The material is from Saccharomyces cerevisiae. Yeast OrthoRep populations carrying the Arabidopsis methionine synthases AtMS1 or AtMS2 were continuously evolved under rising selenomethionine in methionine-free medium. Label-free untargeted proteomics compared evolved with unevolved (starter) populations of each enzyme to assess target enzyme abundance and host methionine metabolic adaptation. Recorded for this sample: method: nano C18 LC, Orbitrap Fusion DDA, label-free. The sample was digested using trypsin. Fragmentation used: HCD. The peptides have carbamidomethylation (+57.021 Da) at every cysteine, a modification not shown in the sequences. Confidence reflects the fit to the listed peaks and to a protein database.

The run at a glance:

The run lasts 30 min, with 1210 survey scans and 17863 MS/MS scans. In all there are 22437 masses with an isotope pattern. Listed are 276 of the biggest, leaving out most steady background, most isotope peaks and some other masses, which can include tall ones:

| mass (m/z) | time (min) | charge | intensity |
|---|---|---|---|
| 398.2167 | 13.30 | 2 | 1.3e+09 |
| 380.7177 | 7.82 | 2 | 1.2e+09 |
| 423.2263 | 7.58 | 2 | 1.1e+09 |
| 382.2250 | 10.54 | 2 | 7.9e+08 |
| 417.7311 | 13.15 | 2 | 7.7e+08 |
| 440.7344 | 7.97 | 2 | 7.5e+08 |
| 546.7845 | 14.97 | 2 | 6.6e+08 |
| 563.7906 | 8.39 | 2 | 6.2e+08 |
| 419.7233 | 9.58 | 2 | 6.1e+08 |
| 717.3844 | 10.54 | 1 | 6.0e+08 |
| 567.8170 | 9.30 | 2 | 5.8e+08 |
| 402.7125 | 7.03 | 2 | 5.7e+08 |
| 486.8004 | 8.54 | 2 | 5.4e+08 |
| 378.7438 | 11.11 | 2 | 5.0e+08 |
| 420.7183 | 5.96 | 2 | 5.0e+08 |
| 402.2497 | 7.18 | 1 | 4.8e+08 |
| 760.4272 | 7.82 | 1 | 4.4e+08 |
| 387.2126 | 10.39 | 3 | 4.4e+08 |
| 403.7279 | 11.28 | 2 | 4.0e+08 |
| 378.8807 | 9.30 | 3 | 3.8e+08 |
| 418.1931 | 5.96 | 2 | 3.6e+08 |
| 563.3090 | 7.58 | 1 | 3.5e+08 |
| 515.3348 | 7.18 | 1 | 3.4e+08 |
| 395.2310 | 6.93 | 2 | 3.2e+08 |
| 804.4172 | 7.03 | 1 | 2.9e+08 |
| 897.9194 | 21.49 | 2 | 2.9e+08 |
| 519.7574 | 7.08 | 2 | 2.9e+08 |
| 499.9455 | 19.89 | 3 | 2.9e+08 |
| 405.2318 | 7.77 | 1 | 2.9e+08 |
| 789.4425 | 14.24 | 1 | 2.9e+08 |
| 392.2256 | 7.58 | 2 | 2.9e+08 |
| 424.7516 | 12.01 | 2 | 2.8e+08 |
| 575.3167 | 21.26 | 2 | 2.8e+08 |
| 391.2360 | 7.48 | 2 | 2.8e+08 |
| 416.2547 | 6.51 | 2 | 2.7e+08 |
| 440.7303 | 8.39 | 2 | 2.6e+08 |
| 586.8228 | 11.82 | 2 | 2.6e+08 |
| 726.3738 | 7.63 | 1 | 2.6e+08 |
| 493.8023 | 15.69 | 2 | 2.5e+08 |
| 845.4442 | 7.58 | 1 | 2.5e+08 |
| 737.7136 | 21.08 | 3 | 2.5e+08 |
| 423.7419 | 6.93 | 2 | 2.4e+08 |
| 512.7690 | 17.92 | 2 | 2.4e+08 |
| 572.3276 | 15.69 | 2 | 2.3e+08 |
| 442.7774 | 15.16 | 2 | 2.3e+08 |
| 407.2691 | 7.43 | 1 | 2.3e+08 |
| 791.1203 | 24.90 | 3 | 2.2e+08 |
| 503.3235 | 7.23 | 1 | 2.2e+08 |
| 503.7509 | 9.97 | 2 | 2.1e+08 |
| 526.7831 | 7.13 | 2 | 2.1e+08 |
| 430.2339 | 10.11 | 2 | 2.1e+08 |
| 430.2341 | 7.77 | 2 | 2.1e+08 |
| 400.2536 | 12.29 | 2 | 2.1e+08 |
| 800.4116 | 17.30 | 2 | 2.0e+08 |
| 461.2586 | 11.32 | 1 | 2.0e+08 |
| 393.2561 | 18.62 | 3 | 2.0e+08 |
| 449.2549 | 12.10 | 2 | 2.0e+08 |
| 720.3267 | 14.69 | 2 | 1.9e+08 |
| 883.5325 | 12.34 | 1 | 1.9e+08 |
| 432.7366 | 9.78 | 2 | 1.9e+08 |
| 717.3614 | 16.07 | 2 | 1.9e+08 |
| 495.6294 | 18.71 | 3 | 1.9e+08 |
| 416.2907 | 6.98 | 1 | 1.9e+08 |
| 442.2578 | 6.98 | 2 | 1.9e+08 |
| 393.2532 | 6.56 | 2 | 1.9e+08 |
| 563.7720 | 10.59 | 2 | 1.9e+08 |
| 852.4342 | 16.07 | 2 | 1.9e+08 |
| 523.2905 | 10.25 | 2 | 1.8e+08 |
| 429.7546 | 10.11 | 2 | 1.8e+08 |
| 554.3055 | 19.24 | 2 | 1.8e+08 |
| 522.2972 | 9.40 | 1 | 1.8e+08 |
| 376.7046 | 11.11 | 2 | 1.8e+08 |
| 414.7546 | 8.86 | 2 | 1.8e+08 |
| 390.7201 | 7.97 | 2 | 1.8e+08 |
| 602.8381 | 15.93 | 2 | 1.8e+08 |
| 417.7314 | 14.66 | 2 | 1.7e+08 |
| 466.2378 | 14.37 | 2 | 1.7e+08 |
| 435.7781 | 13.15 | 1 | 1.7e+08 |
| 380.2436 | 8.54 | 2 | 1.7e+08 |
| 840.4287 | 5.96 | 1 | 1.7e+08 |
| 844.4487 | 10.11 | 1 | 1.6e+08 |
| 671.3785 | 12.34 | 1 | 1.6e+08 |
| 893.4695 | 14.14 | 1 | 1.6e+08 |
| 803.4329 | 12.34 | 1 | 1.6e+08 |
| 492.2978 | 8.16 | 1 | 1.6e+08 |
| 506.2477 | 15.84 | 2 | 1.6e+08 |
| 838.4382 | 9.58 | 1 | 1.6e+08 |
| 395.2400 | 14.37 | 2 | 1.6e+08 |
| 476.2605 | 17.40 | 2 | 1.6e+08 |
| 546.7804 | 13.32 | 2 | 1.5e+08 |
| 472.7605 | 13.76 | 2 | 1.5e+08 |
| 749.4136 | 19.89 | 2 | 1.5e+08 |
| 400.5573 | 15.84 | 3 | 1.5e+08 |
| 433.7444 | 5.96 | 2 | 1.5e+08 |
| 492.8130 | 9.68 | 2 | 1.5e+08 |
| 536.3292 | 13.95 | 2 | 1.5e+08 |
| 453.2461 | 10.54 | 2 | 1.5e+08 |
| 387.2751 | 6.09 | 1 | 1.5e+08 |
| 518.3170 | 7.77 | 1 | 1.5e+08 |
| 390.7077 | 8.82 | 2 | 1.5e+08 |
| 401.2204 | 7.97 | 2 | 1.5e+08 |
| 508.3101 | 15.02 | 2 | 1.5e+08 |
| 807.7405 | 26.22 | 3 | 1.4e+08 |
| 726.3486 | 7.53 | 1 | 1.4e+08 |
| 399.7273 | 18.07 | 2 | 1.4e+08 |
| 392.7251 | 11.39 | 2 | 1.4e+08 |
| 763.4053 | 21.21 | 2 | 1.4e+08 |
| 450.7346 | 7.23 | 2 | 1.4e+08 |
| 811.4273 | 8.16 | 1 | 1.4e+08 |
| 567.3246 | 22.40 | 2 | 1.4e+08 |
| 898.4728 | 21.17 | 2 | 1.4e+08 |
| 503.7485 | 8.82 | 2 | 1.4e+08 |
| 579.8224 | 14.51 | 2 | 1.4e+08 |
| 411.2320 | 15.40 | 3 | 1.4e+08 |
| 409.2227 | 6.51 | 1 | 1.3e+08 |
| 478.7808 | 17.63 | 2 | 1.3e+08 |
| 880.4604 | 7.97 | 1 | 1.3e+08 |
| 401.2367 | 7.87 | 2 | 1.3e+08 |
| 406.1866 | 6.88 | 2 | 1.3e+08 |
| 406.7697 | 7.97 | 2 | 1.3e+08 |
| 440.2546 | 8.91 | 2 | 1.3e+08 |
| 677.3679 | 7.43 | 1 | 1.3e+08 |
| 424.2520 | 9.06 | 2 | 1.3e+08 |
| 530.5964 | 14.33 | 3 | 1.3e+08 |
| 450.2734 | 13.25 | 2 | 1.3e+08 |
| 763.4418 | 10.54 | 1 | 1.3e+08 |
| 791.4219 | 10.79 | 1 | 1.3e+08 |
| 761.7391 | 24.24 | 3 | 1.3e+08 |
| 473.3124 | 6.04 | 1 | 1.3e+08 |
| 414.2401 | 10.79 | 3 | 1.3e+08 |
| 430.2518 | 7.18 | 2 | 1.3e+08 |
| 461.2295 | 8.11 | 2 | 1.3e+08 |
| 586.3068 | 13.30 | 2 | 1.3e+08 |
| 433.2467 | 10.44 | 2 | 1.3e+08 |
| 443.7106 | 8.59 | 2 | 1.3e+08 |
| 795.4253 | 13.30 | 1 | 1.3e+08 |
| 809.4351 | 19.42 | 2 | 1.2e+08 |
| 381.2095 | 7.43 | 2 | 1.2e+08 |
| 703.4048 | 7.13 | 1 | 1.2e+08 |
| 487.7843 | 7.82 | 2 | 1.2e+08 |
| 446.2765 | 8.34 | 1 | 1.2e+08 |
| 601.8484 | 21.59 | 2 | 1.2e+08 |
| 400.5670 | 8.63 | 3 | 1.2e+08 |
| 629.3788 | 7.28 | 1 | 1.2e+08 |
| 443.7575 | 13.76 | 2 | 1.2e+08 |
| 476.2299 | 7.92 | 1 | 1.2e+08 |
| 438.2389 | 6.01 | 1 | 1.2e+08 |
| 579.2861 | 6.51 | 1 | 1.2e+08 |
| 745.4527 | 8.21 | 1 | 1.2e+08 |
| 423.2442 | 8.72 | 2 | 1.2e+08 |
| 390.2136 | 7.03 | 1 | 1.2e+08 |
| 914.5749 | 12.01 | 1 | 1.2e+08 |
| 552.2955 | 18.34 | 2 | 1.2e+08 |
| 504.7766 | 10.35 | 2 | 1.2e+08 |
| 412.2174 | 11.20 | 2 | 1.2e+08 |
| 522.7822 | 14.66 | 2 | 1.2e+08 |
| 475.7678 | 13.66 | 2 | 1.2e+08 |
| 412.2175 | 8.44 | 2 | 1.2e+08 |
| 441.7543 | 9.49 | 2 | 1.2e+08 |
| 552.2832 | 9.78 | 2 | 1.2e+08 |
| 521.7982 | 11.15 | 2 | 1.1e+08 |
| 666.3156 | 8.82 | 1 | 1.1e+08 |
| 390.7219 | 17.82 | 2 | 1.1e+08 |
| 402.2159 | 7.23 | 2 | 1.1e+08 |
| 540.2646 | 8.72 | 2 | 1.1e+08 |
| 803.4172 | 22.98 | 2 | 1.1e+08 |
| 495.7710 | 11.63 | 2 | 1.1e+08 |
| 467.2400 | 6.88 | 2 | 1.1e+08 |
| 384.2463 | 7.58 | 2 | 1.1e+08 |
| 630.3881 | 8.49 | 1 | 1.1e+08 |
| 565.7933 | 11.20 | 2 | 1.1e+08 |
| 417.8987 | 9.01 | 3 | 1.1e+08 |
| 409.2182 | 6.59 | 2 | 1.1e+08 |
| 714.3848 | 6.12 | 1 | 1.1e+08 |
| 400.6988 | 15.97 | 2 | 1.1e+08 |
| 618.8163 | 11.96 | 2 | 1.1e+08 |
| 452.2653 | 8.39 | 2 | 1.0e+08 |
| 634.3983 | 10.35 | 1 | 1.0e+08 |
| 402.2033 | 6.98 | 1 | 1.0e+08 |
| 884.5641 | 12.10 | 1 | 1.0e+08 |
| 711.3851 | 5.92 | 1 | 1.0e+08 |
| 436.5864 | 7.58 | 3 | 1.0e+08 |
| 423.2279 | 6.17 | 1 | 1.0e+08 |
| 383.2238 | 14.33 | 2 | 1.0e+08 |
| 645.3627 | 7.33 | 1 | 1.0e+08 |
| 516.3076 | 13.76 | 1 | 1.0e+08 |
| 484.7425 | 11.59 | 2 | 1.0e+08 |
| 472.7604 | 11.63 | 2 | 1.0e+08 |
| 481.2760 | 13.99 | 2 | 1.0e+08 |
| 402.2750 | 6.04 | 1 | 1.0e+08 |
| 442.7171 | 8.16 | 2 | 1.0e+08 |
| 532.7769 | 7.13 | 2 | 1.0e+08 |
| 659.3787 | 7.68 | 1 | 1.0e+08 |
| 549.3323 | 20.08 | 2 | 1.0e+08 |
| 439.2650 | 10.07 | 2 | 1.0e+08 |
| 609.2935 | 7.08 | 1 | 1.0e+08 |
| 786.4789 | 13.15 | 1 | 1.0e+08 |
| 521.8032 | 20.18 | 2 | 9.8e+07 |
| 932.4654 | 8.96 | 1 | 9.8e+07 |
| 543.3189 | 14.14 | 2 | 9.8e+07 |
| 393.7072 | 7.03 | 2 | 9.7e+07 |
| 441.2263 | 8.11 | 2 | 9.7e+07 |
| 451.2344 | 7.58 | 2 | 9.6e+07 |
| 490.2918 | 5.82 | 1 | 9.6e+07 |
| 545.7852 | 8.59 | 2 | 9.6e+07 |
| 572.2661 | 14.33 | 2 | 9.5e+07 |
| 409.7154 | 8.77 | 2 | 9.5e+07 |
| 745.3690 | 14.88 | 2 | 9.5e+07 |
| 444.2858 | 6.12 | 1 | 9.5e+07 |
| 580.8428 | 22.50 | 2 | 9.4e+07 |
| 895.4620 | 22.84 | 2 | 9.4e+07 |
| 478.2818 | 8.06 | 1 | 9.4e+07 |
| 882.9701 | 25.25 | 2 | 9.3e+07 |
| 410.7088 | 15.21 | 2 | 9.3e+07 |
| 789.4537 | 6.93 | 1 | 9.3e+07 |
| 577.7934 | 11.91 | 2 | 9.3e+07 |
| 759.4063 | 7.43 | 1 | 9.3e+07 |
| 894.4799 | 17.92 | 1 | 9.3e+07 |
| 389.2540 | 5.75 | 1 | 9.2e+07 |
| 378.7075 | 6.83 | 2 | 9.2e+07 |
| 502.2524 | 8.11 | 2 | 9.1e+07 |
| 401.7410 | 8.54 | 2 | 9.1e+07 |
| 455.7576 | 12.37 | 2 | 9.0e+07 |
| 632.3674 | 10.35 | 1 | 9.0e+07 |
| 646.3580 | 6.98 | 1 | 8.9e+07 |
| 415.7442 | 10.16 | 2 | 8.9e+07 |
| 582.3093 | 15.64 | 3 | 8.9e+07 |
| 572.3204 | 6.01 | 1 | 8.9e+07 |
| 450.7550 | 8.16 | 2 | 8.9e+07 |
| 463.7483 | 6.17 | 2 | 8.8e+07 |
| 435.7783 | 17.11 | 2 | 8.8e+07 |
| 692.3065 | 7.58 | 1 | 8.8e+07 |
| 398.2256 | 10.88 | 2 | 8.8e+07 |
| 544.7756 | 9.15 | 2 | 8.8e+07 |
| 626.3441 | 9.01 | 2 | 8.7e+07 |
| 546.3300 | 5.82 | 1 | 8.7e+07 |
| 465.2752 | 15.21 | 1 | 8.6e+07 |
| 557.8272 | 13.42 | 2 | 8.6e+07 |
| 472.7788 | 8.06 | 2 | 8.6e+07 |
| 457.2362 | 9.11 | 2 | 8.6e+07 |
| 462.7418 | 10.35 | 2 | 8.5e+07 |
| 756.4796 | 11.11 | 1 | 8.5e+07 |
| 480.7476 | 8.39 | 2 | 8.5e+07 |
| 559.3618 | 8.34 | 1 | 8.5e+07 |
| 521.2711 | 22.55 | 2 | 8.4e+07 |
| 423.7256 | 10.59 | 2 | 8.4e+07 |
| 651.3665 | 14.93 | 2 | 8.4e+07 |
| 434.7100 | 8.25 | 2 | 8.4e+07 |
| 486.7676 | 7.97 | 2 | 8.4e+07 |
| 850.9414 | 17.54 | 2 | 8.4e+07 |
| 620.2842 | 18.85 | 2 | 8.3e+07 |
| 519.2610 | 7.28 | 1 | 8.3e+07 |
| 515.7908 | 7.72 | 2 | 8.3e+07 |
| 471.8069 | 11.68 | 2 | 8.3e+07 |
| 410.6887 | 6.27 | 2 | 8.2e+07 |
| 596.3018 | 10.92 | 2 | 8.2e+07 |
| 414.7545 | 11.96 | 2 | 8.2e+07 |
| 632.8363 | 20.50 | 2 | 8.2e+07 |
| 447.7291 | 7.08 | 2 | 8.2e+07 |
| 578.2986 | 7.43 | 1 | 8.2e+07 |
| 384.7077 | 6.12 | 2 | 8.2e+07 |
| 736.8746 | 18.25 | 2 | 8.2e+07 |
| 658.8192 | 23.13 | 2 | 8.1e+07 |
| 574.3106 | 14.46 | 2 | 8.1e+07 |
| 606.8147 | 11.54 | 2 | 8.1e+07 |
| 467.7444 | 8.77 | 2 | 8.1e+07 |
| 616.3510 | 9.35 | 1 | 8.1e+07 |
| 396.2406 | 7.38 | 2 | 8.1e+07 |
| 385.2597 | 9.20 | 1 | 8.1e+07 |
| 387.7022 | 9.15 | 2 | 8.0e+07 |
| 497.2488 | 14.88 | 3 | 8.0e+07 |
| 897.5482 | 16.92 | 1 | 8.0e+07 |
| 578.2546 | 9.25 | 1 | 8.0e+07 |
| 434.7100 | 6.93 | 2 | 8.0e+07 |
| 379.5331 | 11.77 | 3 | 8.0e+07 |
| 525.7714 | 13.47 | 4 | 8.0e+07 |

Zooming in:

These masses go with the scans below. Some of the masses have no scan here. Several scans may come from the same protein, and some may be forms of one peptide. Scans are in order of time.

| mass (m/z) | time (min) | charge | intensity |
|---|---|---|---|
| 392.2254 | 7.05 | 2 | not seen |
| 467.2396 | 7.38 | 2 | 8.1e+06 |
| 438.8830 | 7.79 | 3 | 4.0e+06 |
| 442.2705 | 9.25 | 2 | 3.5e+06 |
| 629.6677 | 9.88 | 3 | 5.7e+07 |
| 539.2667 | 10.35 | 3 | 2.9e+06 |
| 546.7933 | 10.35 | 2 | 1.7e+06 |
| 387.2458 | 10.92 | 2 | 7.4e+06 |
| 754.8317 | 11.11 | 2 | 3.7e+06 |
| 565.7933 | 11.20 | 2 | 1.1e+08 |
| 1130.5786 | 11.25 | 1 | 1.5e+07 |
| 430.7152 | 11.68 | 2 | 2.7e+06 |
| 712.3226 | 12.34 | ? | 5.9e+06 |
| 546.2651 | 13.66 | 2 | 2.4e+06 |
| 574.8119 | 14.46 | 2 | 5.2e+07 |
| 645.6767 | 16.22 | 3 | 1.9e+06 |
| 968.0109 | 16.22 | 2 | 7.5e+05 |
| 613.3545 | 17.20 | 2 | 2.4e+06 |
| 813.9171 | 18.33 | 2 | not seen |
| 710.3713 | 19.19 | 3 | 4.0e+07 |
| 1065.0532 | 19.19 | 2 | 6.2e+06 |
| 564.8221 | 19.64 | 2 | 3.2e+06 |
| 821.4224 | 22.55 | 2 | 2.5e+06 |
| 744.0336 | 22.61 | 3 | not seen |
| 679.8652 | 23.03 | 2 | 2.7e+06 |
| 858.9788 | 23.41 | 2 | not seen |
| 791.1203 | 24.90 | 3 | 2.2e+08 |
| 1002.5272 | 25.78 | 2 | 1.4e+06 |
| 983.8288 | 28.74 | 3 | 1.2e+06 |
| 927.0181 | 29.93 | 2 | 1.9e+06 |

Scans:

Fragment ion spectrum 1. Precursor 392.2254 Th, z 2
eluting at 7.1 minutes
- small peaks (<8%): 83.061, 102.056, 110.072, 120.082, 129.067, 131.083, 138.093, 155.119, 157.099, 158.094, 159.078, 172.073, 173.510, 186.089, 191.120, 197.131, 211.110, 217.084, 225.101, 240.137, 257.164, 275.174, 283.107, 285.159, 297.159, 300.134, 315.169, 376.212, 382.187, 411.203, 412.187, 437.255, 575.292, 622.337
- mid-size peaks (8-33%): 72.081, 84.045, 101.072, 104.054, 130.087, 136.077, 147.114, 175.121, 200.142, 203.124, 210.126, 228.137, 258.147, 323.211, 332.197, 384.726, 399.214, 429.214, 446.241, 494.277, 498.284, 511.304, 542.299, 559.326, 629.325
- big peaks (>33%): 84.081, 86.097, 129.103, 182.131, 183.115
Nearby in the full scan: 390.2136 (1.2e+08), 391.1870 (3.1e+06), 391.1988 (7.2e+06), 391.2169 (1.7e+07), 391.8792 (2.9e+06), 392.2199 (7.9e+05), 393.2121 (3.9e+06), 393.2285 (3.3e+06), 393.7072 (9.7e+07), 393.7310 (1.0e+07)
Peaks accounted for:
| m/z | ion |
|---|---|
| 84.045 | a1 |
| 84.081 | immonium K-NH3 |
| 86.097 | immonium L/I |
| 101.072 | immonium Q |
| 129.103 | y1-H2O |
| 130.087 | y1-NH3 |
| 147.114 | y1 |
| 197.131 | a2 |
| 257.164 | y2-H2O |
| 258.147 | y2-NH3 |
| 275.174 | y2 |
| 285.159 | int. LNG |
| 300.134 | int. NGQ |
| 315.169 | y3-NH3 |
| 332.197 | y3 |
| 429.214 | y4-NH3 |
| 446.241 | y4 |
| 542.299 | y5-NH3 |
| 559.326 | y5 |
Rank 1: [-17.0265]-QLLNGQK (0.99)

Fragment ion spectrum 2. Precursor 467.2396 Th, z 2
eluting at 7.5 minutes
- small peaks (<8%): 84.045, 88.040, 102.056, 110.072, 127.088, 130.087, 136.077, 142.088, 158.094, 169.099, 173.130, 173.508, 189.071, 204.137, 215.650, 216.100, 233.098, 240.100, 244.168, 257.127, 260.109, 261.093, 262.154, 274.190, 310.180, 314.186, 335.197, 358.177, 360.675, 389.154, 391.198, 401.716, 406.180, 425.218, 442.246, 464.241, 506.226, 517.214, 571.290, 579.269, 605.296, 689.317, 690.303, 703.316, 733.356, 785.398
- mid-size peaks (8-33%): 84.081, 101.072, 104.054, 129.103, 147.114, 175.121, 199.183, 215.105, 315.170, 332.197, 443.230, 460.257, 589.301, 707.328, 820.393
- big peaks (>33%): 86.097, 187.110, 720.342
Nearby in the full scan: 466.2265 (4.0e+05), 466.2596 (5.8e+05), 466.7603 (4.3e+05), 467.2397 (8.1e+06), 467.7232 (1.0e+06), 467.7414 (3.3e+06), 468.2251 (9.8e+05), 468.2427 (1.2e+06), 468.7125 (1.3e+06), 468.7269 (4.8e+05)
Peaks accounted for:
| m/z | ion |
|---|---|
| 84.045 | immonium E-H2O |
| 86.097 | immonium L/I |
| 88.040 | immonium D |
| 101.072 | immonium Q |
| 102.056 | immonium E |
| 158.094 | y1-NH3 |
| 173.130 | a2 |
| 175.121 | y1 |
| 262.154 | y2 |
| 358.177 | y6-H2O++ |
| 391.198 | y3 |
| 506.226 | y4 |
| 605.296 | y5 |
| 733.356 | y6 |
| 820.393 | y7 |
Rank 1: ISQVDESR (0.99)

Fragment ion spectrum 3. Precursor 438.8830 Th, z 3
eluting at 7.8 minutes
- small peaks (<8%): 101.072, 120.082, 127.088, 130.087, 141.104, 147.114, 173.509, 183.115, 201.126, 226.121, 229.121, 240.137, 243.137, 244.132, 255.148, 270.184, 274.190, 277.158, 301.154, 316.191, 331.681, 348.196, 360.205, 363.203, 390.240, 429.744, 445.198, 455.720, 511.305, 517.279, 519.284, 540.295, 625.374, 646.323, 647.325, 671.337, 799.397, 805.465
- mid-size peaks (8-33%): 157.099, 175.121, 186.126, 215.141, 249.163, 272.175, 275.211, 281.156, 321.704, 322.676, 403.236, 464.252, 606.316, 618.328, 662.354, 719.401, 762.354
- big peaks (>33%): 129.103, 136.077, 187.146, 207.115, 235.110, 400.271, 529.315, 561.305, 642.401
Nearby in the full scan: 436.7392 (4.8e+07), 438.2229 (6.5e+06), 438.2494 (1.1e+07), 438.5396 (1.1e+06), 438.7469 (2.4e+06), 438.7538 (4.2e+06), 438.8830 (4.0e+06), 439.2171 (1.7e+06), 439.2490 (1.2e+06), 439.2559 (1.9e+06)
Peaks accounted for:
| m/z | ion |
|---|---|
| 101.072 | immonium Q |
| 175.121 | y1 |
| 186.126 | a2 |
| 274.190 | y2 |
| 301.154 | b3 |
| 403.236 | y3 |
| 455.720 | y7-NH3++ |
| 540.295 | y4 |
| 671.337 | y5 |
| 799.397 | y6 |
Rank 1: NVSSQQMHEVR (0.90)

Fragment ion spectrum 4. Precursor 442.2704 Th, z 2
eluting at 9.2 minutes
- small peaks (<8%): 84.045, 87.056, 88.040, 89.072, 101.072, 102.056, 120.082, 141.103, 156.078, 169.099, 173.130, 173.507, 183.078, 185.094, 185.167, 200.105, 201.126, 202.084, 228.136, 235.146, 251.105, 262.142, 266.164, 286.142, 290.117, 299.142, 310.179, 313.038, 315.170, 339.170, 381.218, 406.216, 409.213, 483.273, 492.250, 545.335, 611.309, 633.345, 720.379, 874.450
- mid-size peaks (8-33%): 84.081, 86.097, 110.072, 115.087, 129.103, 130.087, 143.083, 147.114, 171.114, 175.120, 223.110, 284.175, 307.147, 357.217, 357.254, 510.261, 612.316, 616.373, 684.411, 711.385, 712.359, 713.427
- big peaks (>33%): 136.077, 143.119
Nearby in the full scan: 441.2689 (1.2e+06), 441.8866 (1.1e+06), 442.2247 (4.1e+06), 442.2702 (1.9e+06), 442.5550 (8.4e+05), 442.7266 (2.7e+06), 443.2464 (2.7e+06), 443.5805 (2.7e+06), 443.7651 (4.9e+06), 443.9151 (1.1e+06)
Peaks accounted for:
| m/z | ion |
|---|---|
| 84.081 | immonium K-NH3 |
| 86.097 | immonium L/I |
| 129.103 | y1-H2O |
| 130.087 | y1-NH3 |
| 143.119 | a2 |
| 147.114 | y1 |
| 171.114 | b2 |
| 286.142 | int. STP |
| 357.217 | y7++ |
| 357.254 | y3 |
| 545.335 | y5 |
| 616.373 | y6 |
| 713.427 | y7 |
Rank 1: AVPASTPLK (0.99)

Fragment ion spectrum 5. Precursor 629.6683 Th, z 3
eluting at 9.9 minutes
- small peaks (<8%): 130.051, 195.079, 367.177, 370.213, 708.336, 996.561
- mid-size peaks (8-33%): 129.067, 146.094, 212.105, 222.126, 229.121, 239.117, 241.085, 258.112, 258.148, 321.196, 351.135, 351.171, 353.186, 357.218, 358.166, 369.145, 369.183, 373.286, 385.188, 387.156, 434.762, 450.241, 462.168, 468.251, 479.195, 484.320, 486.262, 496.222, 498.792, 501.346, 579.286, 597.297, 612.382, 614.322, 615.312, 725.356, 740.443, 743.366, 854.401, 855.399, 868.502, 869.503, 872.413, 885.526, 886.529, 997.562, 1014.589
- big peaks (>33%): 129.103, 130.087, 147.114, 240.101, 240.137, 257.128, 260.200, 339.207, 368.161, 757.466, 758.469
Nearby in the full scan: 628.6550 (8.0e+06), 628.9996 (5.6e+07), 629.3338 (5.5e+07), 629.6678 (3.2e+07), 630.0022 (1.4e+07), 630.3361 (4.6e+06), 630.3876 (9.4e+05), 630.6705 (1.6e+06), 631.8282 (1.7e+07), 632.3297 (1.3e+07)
Peaks accounted for: none made
Rank 1: unknown

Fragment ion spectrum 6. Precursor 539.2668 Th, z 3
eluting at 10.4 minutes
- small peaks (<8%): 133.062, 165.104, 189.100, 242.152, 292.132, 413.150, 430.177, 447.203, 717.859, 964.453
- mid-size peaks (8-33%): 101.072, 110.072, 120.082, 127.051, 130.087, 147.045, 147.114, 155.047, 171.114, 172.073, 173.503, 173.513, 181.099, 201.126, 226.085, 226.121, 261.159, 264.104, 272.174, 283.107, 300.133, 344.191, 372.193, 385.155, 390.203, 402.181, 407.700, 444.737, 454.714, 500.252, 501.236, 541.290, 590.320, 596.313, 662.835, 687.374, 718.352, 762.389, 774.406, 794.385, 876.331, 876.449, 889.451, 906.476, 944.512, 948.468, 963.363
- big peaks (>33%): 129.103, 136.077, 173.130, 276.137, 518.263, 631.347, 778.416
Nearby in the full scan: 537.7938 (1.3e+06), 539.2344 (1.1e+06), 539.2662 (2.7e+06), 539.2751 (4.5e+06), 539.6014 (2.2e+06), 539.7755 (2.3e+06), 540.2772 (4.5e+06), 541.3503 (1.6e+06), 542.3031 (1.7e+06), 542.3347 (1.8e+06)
Peaks accounted for:
| m/z | ion |
|---|---|
| 101.072 | immonium Q |
| 110.072 | immonium H |
| 129.103 | y1-H2O |
| 130.087 | y1-NH3 |
| 136.077 | immonium Y |
| 147.114 | y1 |
| 292.132 | b2 |
| 344.191 | y6++ |
| 541.290 | y10++ |
| 590.320 | y5 |
| 596.313 | y11-H2O++ |
| 662.835 | y12++ |
| 687.374 | y6 |
| 717.859 | y13-H2O++ |
| 718.352 | y13-NH3++ |
| 774.406 | y7 |
| 944.512 | y9 |
Rank 1: YQDQHGISPSDQIK (0.99)

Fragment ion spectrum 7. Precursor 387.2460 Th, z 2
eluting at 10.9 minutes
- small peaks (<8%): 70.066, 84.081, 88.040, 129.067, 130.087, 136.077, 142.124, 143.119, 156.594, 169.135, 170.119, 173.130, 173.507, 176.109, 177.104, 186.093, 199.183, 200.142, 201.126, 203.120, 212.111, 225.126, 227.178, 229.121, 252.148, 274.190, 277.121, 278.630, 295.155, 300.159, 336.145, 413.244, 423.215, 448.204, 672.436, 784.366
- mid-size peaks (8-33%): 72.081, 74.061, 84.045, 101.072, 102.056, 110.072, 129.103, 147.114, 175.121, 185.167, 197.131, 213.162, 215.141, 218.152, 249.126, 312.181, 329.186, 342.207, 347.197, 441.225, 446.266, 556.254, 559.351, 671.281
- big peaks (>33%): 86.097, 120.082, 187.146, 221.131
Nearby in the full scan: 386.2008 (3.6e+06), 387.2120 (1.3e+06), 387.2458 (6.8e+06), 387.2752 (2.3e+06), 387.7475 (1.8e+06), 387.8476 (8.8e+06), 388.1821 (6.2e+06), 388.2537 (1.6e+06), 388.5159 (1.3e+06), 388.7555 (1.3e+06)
Peaks accounted for:
| m/z | ion |
|---|---|
| 72.081 | immonium V |
| 74.061 | a1 |
| 84.045 | immonium E-H2O |
| 84.081 | immonium K-NH3 |
| 86.097 | immonium L/I |
| 102.056 | immonium E |
| 129.103 | y1-H2O |
| 130.087 | y1-NH3 |
| 147.114 | y1 |
| 185.167 | int. LV-CO |
| 187.146 | a2 |
| 197.131 | b2-H2O |
| 199.183 | int. LL-CO |
| 200.142 | y2-H2O |
| 201.126 | y2-NH3 |
| 213.162 | int. LV |
| 215.141 | b2 |
| 218.152 | y2 |
| 227.178 | int. LL |
| 229.121 | int. VE |
| 300.159 | int. VEA |
| 329.186 | y3-H2O |
| 342.207 | int. LVE |
| 347.197 | y3 |
| 413.244 | int. LVEA |
| 446.266 | y4 |
| 559.351 | y5 |
| 672.436 | y6 |
Rank 1: TLLVEAK (0.99)

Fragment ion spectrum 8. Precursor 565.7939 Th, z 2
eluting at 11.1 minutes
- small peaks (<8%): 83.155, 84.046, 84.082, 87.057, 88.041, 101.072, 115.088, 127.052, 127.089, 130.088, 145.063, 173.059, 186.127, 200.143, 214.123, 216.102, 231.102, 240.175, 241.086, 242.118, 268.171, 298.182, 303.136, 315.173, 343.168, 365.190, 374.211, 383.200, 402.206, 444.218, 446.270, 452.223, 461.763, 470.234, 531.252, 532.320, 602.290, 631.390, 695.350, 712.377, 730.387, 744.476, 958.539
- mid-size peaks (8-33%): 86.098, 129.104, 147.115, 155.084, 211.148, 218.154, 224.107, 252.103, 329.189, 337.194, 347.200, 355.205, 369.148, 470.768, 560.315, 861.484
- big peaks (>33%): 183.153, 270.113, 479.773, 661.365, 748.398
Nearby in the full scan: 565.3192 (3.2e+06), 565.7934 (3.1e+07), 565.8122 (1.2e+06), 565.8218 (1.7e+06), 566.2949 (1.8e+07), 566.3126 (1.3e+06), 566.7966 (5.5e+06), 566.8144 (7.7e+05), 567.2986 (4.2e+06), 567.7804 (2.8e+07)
Peaks accounted for:
| m/z | ion |
|---|---|
| 84.046 | immonium E-H2O |
| 84.082 | immonium K-NH3 |
| 86.098 | immonium L/I |
| 87.057 | immonium N |
| 88.041 | a1 |
| 127.089 | int. GP-CO |
| 129.104 | y1-H2O |
| 130.088 | y1-NH3 |
| 145.063 | a2 |
| 147.115 | y1 |
| 155.084 | int. GP |
| 173.059 | b2 |
| 183.153 | int. PL-CO |
| 186.127 | int. NV-CO |
| 200.143 | y2-H2O |
| 211.148 | int. PL |
| 214.123 | int. NV |
| 216.102 | int. TN |
| 218.154 | y2 |
| 242.118 | a3 |
| 252.103 | b3-H2O |
| 268.171 | int. GPL |
| 270.113 | b3 |
| 298.182 | int. PLS |
| 303.136 | int. STN |
| 315.173 | int. TNV |
| 329.189 | y3-H2O |
| 343.168 | int. NVE |
| 347.200 | y3 |
| 355.205 | a4 |
| 365.190 | b4-H2O |
| 383.200 | b4 |
| 402.206 | int. STNV |
| 444.218 | int. TNVE |
| 446.270 | y4 |
| 452.223 | b5-H2O |
| 470.234 | b5 |
| 470.768 | y9-H2O++ |
| 479.773 | y9++ |
| 560.315 | y5 |
| 661.365 | y6 |
| 730.387 | y7-H2O |
| 748.398 | y7 |
| 861.484 | y8 |
| 958.539 | y9 |
Rank 1: DGPLSTNVEAK (0.99)

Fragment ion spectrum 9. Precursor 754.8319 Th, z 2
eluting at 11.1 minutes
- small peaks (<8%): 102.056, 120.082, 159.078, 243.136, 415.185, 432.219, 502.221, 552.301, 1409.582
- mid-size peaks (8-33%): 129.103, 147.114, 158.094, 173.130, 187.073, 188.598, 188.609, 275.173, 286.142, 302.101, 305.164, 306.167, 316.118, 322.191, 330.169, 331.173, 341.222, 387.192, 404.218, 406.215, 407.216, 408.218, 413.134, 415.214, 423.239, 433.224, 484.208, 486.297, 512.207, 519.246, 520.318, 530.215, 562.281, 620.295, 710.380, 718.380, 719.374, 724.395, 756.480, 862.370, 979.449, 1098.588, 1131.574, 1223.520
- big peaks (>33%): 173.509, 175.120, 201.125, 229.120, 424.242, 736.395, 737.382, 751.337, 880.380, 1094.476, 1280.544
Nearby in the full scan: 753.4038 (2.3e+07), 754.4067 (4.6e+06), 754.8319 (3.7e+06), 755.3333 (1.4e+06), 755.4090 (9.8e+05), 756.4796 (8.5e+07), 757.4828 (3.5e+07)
Peaks accounted for:
| m/z | ion |
|---|---|
| 102.056 | immonium E |
| 129.103 | y1-H2O |
| 147.114 | y1 |
| 159.078 | int. EG-CO |
| 187.073 | int. EG |
| 201.125 | a2 |
| 229.120 | b2 |
| 275.173 | y3 |
| 286.142 | b3 |
| 302.101 | int. GED |
| 316.118 | int. EGE |
| 387.192 | y4-NH3 |
| 404.218 | y4 |
| 415.185 | b4 |
| 502.221 | y5-NH3 |
| 512.207 | b5-H2O |
| 519.246 | y5 |
| 530.215 | b5 |
| 620.295 | y6 |
| 751.337 | y7 |
| 862.370 | y8-H2O |
| 880.380 | y8 |
| 979.449 | y9 |
| 1094.476 | y10 |
| 1223.520 | y11 |
| 1280.544 | y12 |
| 1409.582 | y13 |
Rank 1: VEGEDVEMTDEGAK (0.99)

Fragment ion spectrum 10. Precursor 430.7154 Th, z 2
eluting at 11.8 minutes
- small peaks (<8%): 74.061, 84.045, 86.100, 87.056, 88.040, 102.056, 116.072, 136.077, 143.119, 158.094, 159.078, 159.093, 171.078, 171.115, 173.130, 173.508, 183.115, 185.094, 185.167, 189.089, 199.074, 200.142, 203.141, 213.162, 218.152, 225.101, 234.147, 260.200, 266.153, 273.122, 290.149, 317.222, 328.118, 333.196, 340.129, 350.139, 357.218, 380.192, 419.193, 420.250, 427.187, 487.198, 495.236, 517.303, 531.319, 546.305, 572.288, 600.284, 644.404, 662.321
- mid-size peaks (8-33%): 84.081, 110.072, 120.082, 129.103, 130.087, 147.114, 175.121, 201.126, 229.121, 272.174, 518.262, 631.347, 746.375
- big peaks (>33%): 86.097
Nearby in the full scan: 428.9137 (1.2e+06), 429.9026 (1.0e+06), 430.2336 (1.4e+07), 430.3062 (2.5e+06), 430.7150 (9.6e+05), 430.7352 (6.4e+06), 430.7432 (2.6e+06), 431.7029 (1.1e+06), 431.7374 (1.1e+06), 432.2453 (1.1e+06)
Peaks accounted for:
| m/z | ion |
|---|---|
| 74.061 | a1 |
| 84.081 | immonium K-NH3 |
| 88.040 | immonium D |
| 129.103 | y1-H2O |
| 130.087 | y1-NH3 |
| 147.114 | y1 |
| 159.093 | immonium W |
| 171.115 | a2 |
| 333.196 | y2 |
| 380.192 | y6++ |
| 662.321 | y5 |
Rank 1: TPDDVWK (0.90)

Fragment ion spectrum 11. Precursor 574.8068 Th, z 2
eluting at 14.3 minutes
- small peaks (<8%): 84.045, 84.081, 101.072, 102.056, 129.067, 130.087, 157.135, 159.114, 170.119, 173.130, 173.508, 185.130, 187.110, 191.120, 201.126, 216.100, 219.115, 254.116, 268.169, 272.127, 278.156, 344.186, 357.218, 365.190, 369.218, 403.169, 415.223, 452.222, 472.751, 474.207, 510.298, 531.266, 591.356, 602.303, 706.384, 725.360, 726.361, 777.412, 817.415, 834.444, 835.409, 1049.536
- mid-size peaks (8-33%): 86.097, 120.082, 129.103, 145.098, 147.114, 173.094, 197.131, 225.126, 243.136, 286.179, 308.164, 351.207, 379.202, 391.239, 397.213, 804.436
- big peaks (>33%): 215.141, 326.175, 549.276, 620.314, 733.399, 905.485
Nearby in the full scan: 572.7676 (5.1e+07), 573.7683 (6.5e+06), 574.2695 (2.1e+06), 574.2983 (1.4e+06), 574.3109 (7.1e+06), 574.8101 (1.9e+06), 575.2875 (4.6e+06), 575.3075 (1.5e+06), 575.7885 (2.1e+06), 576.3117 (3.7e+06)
Peaks accounted for:
| m/z | ion |
|---|---|
| 84.045 | immonium Q-NH3 |
| 84.081 | immonium K-NH3 |
| 86.097 | immonium L/I |
| 101.072 | immonium Q |
| 120.082 | immonium F |
| 129.103 | y1-H2O |
| 130.087 | y1-NH3 |
| 147.114 | y1 |
| 159.114 | a2 |
| 187.110 | b2 |
| 391.239 | y3 |
| 472.751 | y8-H2O++ |
| 591.356 | y5 |
| 706.384 | y6 |
| 817.415 | y7-NH3 |
| 834.444 | y7 |
| 1049.536 | y9 |
Rank 1: VSQQDSLPFK (0.90)

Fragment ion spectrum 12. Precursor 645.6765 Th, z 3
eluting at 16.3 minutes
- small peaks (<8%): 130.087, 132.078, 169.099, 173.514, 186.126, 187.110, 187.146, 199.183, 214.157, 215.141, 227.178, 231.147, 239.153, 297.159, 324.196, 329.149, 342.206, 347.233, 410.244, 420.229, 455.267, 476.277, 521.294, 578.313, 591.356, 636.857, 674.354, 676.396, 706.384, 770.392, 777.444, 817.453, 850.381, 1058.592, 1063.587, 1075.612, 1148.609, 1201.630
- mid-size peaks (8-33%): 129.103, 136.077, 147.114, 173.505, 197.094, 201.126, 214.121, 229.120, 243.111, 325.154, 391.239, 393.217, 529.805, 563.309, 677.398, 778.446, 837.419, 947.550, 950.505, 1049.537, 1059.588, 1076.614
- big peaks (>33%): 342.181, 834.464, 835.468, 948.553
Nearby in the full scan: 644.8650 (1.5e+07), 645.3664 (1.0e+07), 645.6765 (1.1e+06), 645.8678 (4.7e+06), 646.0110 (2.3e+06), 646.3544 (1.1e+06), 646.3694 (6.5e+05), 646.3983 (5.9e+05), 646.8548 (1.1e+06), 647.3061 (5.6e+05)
Against scan 11, this peptide measures about 786.41 Da heavier. Shared peaks include that scan's y1, y3, y5, y6 and y9.
Peaks accounted for:
| m/z | ion |
|---|---|
| 129.103 | y1-H2O |
| 130.087 | y1-NH3 |
| 136.077 | immonium Y |
| 147.114 | y1 |
| 169.099 | b3-NH3++ |
| 239.153 | b2-H2O |
| 391.239 | y3 |
| 591.356 | y5 |
| 706.384 | y6 |
| 770.392 | b7-NH3 |
| 1049.537 | y9 |
| 1148.609 | y10 |
Rank 1: QKPAQAYVSQQDSLPFK (0.90)

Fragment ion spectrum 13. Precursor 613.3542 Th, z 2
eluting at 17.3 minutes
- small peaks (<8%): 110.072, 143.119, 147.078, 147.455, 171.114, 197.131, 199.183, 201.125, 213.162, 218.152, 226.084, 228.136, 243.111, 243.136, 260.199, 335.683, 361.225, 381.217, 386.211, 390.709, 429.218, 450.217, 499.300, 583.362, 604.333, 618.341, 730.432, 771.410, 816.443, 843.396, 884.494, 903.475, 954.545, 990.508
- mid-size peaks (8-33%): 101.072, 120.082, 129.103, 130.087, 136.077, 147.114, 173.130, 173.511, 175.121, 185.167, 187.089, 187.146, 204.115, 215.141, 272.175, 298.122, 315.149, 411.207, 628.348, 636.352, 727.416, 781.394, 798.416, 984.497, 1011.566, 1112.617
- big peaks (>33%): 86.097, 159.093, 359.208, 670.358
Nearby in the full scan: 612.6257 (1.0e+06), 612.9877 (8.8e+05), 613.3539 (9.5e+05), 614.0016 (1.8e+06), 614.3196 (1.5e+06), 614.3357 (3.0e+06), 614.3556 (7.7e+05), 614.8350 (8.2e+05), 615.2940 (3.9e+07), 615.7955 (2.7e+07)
Peaks accounted for:
| m/z | ion |
|---|---|
| 86.097 | immonium L/I |
| 175.121 | y1 |
| 187.146 | a2 |
| 197.131 | b2-H2O |
| 215.141 | b2 |
| 228.136 | int. GGL |
| 272.175 | y2 |
| 386.211 | b5 |
| 499.300 | y4 |
| 628.348 | y5 |
| 727.416 | y6 |
| 954.545 | y9 |
| 1011.566 | y10 |
| 1112.617 | y11 |
Rank 1: ITGGGLVENIPR (0.99)

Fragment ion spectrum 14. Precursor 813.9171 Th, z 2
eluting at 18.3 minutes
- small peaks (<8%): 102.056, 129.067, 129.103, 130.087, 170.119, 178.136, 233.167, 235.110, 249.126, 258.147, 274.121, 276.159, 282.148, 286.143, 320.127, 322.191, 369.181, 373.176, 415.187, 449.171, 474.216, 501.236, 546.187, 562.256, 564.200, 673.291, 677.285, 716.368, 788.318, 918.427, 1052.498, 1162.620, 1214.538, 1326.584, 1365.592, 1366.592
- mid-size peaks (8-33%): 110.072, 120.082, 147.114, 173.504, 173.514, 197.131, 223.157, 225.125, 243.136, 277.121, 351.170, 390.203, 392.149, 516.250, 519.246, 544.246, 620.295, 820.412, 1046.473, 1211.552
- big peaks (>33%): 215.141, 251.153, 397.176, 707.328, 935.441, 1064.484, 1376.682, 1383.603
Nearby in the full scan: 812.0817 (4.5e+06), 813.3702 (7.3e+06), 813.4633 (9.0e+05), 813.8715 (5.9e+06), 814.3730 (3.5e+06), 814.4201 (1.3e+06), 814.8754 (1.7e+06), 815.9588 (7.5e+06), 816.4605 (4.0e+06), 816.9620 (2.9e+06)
Peaks accounted for:
| m/z | ion |
|---|---|
| 102.056 | immonium E |
| 110.072 | immonium H |
| 120.082 | immonium F |
| 129.103 | y1-H2O |
| 130.087 | y1-NH3 |
| 147.114 | y1 |
| 223.157 | a2 |
| 251.153 | b2 |
| 258.147 | y2-H2O |
| 276.159 | y2 |
| 1052.498 | y9 |
| 1376.682 | y12 |
Rank 1: HLPNLTNVEFEGEK (0.90)

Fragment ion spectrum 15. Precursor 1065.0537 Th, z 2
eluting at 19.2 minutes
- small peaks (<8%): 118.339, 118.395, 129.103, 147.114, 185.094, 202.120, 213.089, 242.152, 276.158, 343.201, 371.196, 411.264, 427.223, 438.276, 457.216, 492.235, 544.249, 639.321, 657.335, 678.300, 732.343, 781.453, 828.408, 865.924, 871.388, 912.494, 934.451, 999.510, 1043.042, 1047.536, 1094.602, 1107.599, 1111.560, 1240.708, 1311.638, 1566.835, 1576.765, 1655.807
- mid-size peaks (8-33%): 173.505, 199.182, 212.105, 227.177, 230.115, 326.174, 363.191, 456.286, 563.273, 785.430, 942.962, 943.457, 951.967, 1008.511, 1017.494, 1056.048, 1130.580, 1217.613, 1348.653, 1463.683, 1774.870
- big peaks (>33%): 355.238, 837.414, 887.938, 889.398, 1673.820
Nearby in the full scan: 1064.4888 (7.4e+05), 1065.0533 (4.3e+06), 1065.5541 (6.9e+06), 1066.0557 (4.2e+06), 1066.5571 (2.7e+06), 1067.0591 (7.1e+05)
Peaks accounted for:
| m/z | ion |
|---|---|
| 129.103 | y1-H2O |
| 147.114 | y1 |
| 199.182 | a2 |
| 202.120 | int. QT-CO |
| 212.105 | int. PN |
| 227.177 | b2 |
| 230.115 | int. QT |
| 242.152 | int. LQ |
| 276.158 | y2 |
| 326.174 | int. PID |
| 343.201 | int. LQT |
| 355.238 | b3 |
| 363.191 | y3 |
| 427.223 | int. TPID |
| 438.276 | b4-H2O |
| 456.286 | b4 |
| 457.216 | int. PIDM |
| 492.235 | y4 |
| 544.249 | int. PIDMS |
| 563.273 | y5 |
| 657.335 | int. PIDMSL |
| 678.300 | y6 |
| 732.343 | y13++ |
| 781.453 | b7 |
| 828.408 | y15-H2O++ |
| 837.414 | y15++ |
| 871.388 | y8-H2O |
| 887.938 | y16++ |
| 889.398 | y8 |
| 912.494 | b8 |
| 942.962 | y17-H2O++ |
| 943.457 | y17-NH3++ |
| 951.967 | y17++ |
| 1008.511 | y18++ |
| 1017.494 | y9 |
| 1056.048 | prec-H2O++ |
| 1094.602 | b10-H2O |
| 1130.580 | y10 |
| 1217.613 | y11 |
| 1240.708 | b11 |
| 1348.653 | y12 |
| 1463.683 | y13 |
| 1566.835 | b14 |
| 1576.765 | y14 |
| 1655.807 | y15-H2O |
| 1673.820 | y15 |
| 1774.870 | y16 |
Rank 1: LLQTPIDMSLKPNDAESEK (0.99)

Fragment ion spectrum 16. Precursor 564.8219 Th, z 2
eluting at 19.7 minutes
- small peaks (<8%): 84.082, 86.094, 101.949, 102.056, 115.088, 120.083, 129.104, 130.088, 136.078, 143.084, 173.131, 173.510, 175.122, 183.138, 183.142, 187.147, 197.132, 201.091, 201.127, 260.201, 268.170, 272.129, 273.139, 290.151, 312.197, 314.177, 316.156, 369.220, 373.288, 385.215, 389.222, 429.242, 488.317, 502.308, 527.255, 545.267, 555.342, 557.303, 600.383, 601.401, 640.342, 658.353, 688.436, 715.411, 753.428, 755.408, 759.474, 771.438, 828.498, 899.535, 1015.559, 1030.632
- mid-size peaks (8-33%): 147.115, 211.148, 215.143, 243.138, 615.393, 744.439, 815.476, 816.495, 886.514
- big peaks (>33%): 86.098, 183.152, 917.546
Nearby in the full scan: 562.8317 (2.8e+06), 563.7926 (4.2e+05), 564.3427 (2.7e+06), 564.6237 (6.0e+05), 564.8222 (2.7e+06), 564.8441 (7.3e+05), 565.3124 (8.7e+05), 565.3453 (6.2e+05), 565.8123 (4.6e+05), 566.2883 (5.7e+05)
Peaks accounted for:
| m/z | ion |
|---|---|
| 86.098 | immonium L/I |
| 102.056 | immonium E |
| 175.122 | y1 |
| 215.143 | a2 |
| 243.138 | b2 |
| 272.129 | int. EAA |
| 290.151 | y2 |
| 314.177 | b3 |
| 385.215 | b4 |
| 389.222 | y3 |
| 502.308 | y4 |
| 615.393 | y5 |
| 744.439 | y6 |
| 815.476 | y7 |
| 886.514 | y8 |
| 1015.559 | y9 |
Rank 1: LEAAELLVDR (0.99)

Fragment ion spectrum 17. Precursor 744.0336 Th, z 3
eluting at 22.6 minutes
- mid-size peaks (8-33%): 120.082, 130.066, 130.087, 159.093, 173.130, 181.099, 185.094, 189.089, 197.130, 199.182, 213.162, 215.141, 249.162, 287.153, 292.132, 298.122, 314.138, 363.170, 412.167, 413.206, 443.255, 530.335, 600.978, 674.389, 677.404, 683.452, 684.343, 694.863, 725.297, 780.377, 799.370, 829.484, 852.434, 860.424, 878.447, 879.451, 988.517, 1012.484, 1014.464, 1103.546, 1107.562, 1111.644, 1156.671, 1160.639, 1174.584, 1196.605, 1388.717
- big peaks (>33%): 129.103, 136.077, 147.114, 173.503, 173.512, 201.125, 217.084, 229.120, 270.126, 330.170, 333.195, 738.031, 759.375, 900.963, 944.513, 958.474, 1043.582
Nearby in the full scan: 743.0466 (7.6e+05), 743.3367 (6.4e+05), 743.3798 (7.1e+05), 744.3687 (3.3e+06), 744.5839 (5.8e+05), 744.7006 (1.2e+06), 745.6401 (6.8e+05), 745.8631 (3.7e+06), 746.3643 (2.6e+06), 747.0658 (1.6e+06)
Peaks accounted for:
| m/z | ion |
|---|---|
| 129.103 | y1-H2O |
| 130.087 | y1-NH3 |
| 147.114 | y1 |
| 159.093 | immonium W |
| 287.153 | a2 |
| 298.122 | b2-NH3 |
| 314.138 | int. PSE |
| 330.170 | int. EVT |
| 333.195 | y2 |
| 412.167 | b3-H2O |
| 413.206 | int. PSEV |
| 443.255 | int. EVTL |
| 600.978 | y16+++ |
| 694.863 | y12++ |
| 725.297 | b6-H2O |
| 738.031 | prec-H2O+++ |
| 759.375 | y6 |
| 852.434 | y15++ |
| 860.424 | y7 |
| 900.963 | y16++ |
| 958.474 | y17++ |
| 988.517 | y8 |
| 1103.546 | y9 |
| 1174.584 | y10 |
| 1388.717 | y12 |
Rank 1: QWDPSEVTLADKTPDDVWK (0.99)

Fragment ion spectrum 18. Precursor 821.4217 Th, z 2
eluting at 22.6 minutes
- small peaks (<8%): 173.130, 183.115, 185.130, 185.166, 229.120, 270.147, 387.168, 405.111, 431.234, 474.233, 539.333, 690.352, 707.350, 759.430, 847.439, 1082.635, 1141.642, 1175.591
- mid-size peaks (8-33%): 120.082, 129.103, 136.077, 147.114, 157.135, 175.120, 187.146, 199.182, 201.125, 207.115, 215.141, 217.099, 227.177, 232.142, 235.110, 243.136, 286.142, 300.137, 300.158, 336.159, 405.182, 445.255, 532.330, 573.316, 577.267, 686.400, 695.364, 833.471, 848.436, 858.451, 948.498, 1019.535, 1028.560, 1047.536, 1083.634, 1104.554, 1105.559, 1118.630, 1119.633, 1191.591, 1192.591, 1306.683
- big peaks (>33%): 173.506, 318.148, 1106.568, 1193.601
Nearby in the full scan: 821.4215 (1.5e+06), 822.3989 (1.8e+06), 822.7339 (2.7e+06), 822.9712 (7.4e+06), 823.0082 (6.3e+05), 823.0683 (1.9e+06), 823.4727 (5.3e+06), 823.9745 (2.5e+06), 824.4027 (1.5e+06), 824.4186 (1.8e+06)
Peaks accounted for:
| m/z | ion |
|---|---|
| 120.082 | immonium F |
| 173.130 | int. IS-CO |
| 175.120 | y1 |
| 183.115 | int. IS-H2O |
| 187.146 | int. TI-CO |
| 201.125 | int. IS |
| 207.115 | a2 |
| 215.141 | int. TI |
| 217.099 | b2-H2O |
| 232.142 | y2 |
| 235.110 | b2 |
| 318.148 | b3-H2O |
| 336.159 | b3 |
| 431.234 | b4-H2O |
| 445.255 | y4 |
| 573.316 | y5 |
| 686.400 | y6 |
| 695.364 | y13-H2O++ |
| 833.471 | y7 |
| 948.498 | y8 |
| 1019.535 | y9 |
| 1106.568 | y10 |
| 1175.591 | y11-H2O |
| 1193.601 | y11 |
| 1306.683 | y12 |
Rank 1: FSTISSADFIQNVGR (0.99)

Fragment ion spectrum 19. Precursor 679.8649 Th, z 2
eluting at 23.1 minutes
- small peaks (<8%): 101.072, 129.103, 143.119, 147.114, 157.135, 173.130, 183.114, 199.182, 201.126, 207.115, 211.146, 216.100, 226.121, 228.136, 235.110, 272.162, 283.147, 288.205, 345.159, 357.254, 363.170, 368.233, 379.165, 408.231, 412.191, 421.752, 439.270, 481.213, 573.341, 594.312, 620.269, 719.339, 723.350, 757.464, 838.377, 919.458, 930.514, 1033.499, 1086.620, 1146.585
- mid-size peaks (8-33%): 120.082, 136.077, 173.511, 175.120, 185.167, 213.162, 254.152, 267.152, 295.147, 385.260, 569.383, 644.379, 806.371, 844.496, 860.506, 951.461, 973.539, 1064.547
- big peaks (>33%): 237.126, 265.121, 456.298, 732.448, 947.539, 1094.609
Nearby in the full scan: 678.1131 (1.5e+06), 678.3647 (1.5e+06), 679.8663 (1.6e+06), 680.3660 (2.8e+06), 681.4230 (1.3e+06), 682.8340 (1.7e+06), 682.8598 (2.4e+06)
Peaks accounted for:
| m/z | ion |
|---|---|
| 101.072 | immonium Q |
| 120.082 | immonium F |
| 136.077 | immonium Y |
| 175.120 | y1 |
| 207.115 | int. FS-CO |
| 211.146 | int. PL |
| 216.100 | int. SQ |
| 235.110 | int. FS |
| 237.126 | a2 |
| 265.121 | b2 |
| 288.205 | y2 |
| 345.159 | int. FSQ-H2O |
| 363.170 | int. FSQ |
| 368.233 | y3-NH3 |
| 379.165 | int. SQY |
| 385.260 | y3 |
| 412.191 | b3 |
| 439.270 | y4-NH3 |
| 456.298 | y4 |
| 481.213 | b4-H2O |
| 569.383 | y5 |
| 732.448 | y6 |
| 860.506 | y7 |
| 930.514 | y8-NH3 |
| 947.539 | y8 |
| 1094.609 | y9 |
Rank 1: TYFSQYIAPLR (0.99)

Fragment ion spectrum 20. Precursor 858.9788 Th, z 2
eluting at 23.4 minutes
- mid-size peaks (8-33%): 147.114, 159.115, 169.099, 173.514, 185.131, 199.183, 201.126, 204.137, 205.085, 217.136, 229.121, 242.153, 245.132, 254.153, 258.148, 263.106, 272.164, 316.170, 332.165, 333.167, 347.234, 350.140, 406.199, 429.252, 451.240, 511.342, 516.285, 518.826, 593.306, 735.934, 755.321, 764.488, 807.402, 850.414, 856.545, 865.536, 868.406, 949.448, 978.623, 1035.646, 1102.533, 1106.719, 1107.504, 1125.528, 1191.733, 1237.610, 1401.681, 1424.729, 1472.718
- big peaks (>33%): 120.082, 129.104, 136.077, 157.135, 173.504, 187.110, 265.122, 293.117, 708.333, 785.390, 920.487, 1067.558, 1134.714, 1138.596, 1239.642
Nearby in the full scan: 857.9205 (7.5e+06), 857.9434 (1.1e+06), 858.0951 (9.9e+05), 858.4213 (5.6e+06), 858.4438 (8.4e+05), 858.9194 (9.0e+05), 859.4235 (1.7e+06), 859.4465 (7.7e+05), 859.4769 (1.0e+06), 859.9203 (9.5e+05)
Peaks accounted for:
| m/z | ion |
|---|---|
| 120.082 | immonium F |
| 205.085 | y2 |
| 242.153 | b2 |
| 511.342 | b4 |
| 764.488 | b7 |
| 865.536 | b8 |
| 978.623 | b9 |
| 1035.646 | b10 |
| 1106.719 | a11 |
| 1134.714 | b11 |
| 1191.733 | b12 |
Rank 1: QLLRPGVTLGVGSSFDA (0.90)

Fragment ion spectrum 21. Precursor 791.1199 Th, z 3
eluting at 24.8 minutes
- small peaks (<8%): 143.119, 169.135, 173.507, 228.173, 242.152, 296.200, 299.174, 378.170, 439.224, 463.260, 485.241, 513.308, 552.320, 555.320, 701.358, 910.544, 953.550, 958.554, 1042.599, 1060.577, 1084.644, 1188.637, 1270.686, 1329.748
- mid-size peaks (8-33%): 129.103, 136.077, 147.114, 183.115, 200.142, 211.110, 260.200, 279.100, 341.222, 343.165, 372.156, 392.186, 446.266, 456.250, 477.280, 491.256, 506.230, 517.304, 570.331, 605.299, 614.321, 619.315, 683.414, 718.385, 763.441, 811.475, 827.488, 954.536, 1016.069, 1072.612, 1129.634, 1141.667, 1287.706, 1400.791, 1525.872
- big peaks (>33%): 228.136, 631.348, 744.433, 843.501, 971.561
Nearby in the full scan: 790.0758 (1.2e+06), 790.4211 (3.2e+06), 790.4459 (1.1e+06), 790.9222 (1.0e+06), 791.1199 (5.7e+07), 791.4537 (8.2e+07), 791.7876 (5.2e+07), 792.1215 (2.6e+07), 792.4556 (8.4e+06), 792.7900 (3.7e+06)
Peaks accounted for: none made
Rank 1: no peptide assigned

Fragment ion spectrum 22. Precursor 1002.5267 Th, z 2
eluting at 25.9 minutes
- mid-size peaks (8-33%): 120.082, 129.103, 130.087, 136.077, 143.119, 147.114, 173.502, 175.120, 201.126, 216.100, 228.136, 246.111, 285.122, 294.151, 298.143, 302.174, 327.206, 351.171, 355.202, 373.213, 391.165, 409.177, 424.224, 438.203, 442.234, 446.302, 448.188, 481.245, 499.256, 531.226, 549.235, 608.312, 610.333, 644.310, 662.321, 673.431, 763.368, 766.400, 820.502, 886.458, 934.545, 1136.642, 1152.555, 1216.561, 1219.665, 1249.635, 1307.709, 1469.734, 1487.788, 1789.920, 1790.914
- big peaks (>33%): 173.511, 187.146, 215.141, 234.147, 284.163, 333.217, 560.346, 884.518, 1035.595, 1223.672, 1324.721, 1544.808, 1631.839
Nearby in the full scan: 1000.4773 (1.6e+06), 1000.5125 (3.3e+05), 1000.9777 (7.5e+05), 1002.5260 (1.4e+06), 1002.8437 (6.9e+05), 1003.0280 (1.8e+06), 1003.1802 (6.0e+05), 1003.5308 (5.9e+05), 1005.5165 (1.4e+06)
Peaks accounted for:
| m/z | ion |
|---|---|
| 120.082 | immonium F |
| 129.103 | y1-H2O |
| 130.087 | y1-NH3 |
| 136.077 | immonium Y |
| 147.114 | y1 |
| 187.146 | a2 |
| 201.126 | int. LS |
| 215.141 | b2 |
| 216.100 | int. TN |
| 228.136 | int. LN |
| 234.147 | y2 |
| 246.111 | int. SAS |
| 284.163 | b3-H2O |
| 302.174 | b3 |
| 327.206 | int. NLV |
| 333.217 | y3 |
| 355.202 | b4-H2O |
| 373.213 | b4 |
| 409.177 | int. SGYT |
| 442.234 | b5-H2O |
| 446.302 | y4 |
| 499.256 | b6-H2O |
| 560.346 | y5 |
| 662.321 | b7-H2O |
| 673.431 | y6 |
| 763.368 | b8-H2O |
| 820.502 | y7 |
| 886.458 | y17-H2O++ |
| 934.545 | y8 |
| 1035.595 | y9 |
| 1136.642 | y10 |
| 1223.672 | y11 |
| 1324.721 | y12 |
| 1487.788 | y13 |
| 1544.808 | y14 |
| 1631.839 | y15 |
| 1789.920 | y17 |
| 1790.914 | y17 13C |
Rank 1: TLSASGYTSTTNFLNLVSK (0.99)

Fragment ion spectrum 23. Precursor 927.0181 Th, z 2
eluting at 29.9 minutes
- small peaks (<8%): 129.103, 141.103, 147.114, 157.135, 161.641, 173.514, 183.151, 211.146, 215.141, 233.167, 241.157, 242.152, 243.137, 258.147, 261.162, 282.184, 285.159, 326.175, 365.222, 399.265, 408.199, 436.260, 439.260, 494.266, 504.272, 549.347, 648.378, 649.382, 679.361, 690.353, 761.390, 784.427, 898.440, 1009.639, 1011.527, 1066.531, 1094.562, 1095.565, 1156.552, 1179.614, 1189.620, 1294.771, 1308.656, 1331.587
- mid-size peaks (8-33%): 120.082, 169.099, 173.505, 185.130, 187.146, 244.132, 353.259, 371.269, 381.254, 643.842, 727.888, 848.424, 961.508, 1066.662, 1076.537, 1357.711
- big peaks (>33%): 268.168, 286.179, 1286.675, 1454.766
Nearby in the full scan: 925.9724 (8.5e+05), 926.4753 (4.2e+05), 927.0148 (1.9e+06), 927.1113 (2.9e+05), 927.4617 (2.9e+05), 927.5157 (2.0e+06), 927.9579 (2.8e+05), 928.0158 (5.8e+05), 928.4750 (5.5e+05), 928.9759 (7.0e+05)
Peaks accounted for:
| m/z | ion |
|---|---|
| 129.103 | y1-H2O |
| 141.103 | int. PA-CO |
| 147.114 | y1 |
| 157.135 | a2 |
| 169.099 | int. PA |
| 183.151 | int. LP-CO |
| 185.130 | b2 |
| 187.146 | int. TL-CO |
| 211.146 | int. LP |
| 215.141 | int. TL |
| 243.137 | int. IE |
| 258.147 | y2-H2O |
| 268.168 | b3-H2O |
| 282.184 | int. LPA |
| 286.179 | b3 |
| 326.175 | int. PLD |
| 371.269 | a4 |
| 381.254 | b4-H2O |
| 399.265 | b4 |
| 439.260 | int. PLDL |
| 494.266 | int. PAPLD |
| 504.272 | y4 |
| 549.347 | b6-H2O |
| 643.842 | y11++ |
| 679.361 | y12++ |
| 690.353 | y5 |
| 727.888 | y13++ |
| 761.390 | y6 |
| 784.427 | y14++ |
| 848.424 | y7 |
| 961.508 | y8 |
| 1076.537 | y9 |
| 1189.620 | y10 |
| 1286.675 | y11 |
| 1357.711 | y12 |
| 1454.766 | y13 |
Rank 1: LATLPAPLDLSAWDIEK (0.99)

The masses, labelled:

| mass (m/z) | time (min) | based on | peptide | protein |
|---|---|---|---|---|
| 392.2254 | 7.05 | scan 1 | [-17.0265]-QLLNGQK | RPL16A |
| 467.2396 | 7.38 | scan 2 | ISQVDESR | ERG20 |
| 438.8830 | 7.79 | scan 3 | NVSSQQMHEVR | RPP0 |
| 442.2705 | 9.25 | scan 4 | AVPASTPLK | PDC1 |
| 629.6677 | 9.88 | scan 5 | unassigned | - |
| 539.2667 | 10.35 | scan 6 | YQDQHGISPSDQIK | BIO3 |
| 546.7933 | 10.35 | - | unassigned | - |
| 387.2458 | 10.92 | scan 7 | TLLVEAK | GLR1 |
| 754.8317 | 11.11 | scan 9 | VEGEDVEMTDEGAK | CDC48 |
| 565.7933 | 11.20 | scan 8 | DGPLSTNVEAK | POR1 |
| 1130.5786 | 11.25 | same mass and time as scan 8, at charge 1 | DGPLSTNVEAK | POR1 |
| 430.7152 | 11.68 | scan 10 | TPDDVWK | ZRT1 |
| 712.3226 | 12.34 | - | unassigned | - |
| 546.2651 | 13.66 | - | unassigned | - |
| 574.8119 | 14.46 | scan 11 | VSQQDSLPFK | ADE17 |
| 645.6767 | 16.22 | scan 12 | QKPAQAYVSQQDSLPFK | ADE17 |
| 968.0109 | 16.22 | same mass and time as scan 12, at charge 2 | QKPAQAYVSQQDSLPFK | ADE17 |
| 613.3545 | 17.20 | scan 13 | ITGGGLVENIPR | ADE57 |
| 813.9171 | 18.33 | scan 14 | HLPNLTNVEFEGEK | NCL1 |
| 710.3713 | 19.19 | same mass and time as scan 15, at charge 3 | LLQTPIDMSLKPNDAESEK | PDC1 |
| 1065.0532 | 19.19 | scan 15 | LLQTPIDMSLKPNDAESEK | PDC1 |
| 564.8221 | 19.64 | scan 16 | LEAAELLVDR | SEC23 |
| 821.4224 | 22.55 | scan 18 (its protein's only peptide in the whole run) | FSTISSADFIQNVGR | ECM29 (rests on one peptide) |
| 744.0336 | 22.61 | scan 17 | QWDPSEVTLADKTPDDVWK | ZRT1 |
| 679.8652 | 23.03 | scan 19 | TYFSQYIAPLR | RPG1 |
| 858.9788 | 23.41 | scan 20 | QLLRPGVTLGVGSSFDA | POR1 |
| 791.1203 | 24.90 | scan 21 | unassigned | - |
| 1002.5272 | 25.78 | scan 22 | TLSASGYTSTTNFLNLVSK | APE2 |
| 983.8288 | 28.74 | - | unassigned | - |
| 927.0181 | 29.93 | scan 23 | LATLPAPLDLSAWDIEK | RPG1 |

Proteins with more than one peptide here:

- Scans 4 and 15: 2 peptides of Pyruvate decarboxylase isozyme 1 (PDC1, P06169). These scans cover residues 180-198 and 358-366 of its 563 residues.
- Scans 8 and 20: 2 peptides of Non-selective voltage-gated ion channel 1 (POR1, P04840). These scans cover residues 51-61 and 249-265 of its 283 residues.
- Scans 10 and 17: 2 peptides of Zinc-regulated transporter 1 (ZRT1, P32804). These scans cover residues 11-29 of its 376 residues.
- Scans 11 and 12: 2 peptides of Bifunctional purine biosynthesis protein ADE17 (ADE17, P38009). These scans cover residues 213-229 of its 592 residues.
- Scans 19 and 23: 2 peptides of Eukaryotic translation initiation factor 3 subunit A (RPG1, P38249). These scans cover residues 415-425 and 451-467 of its 964 residues.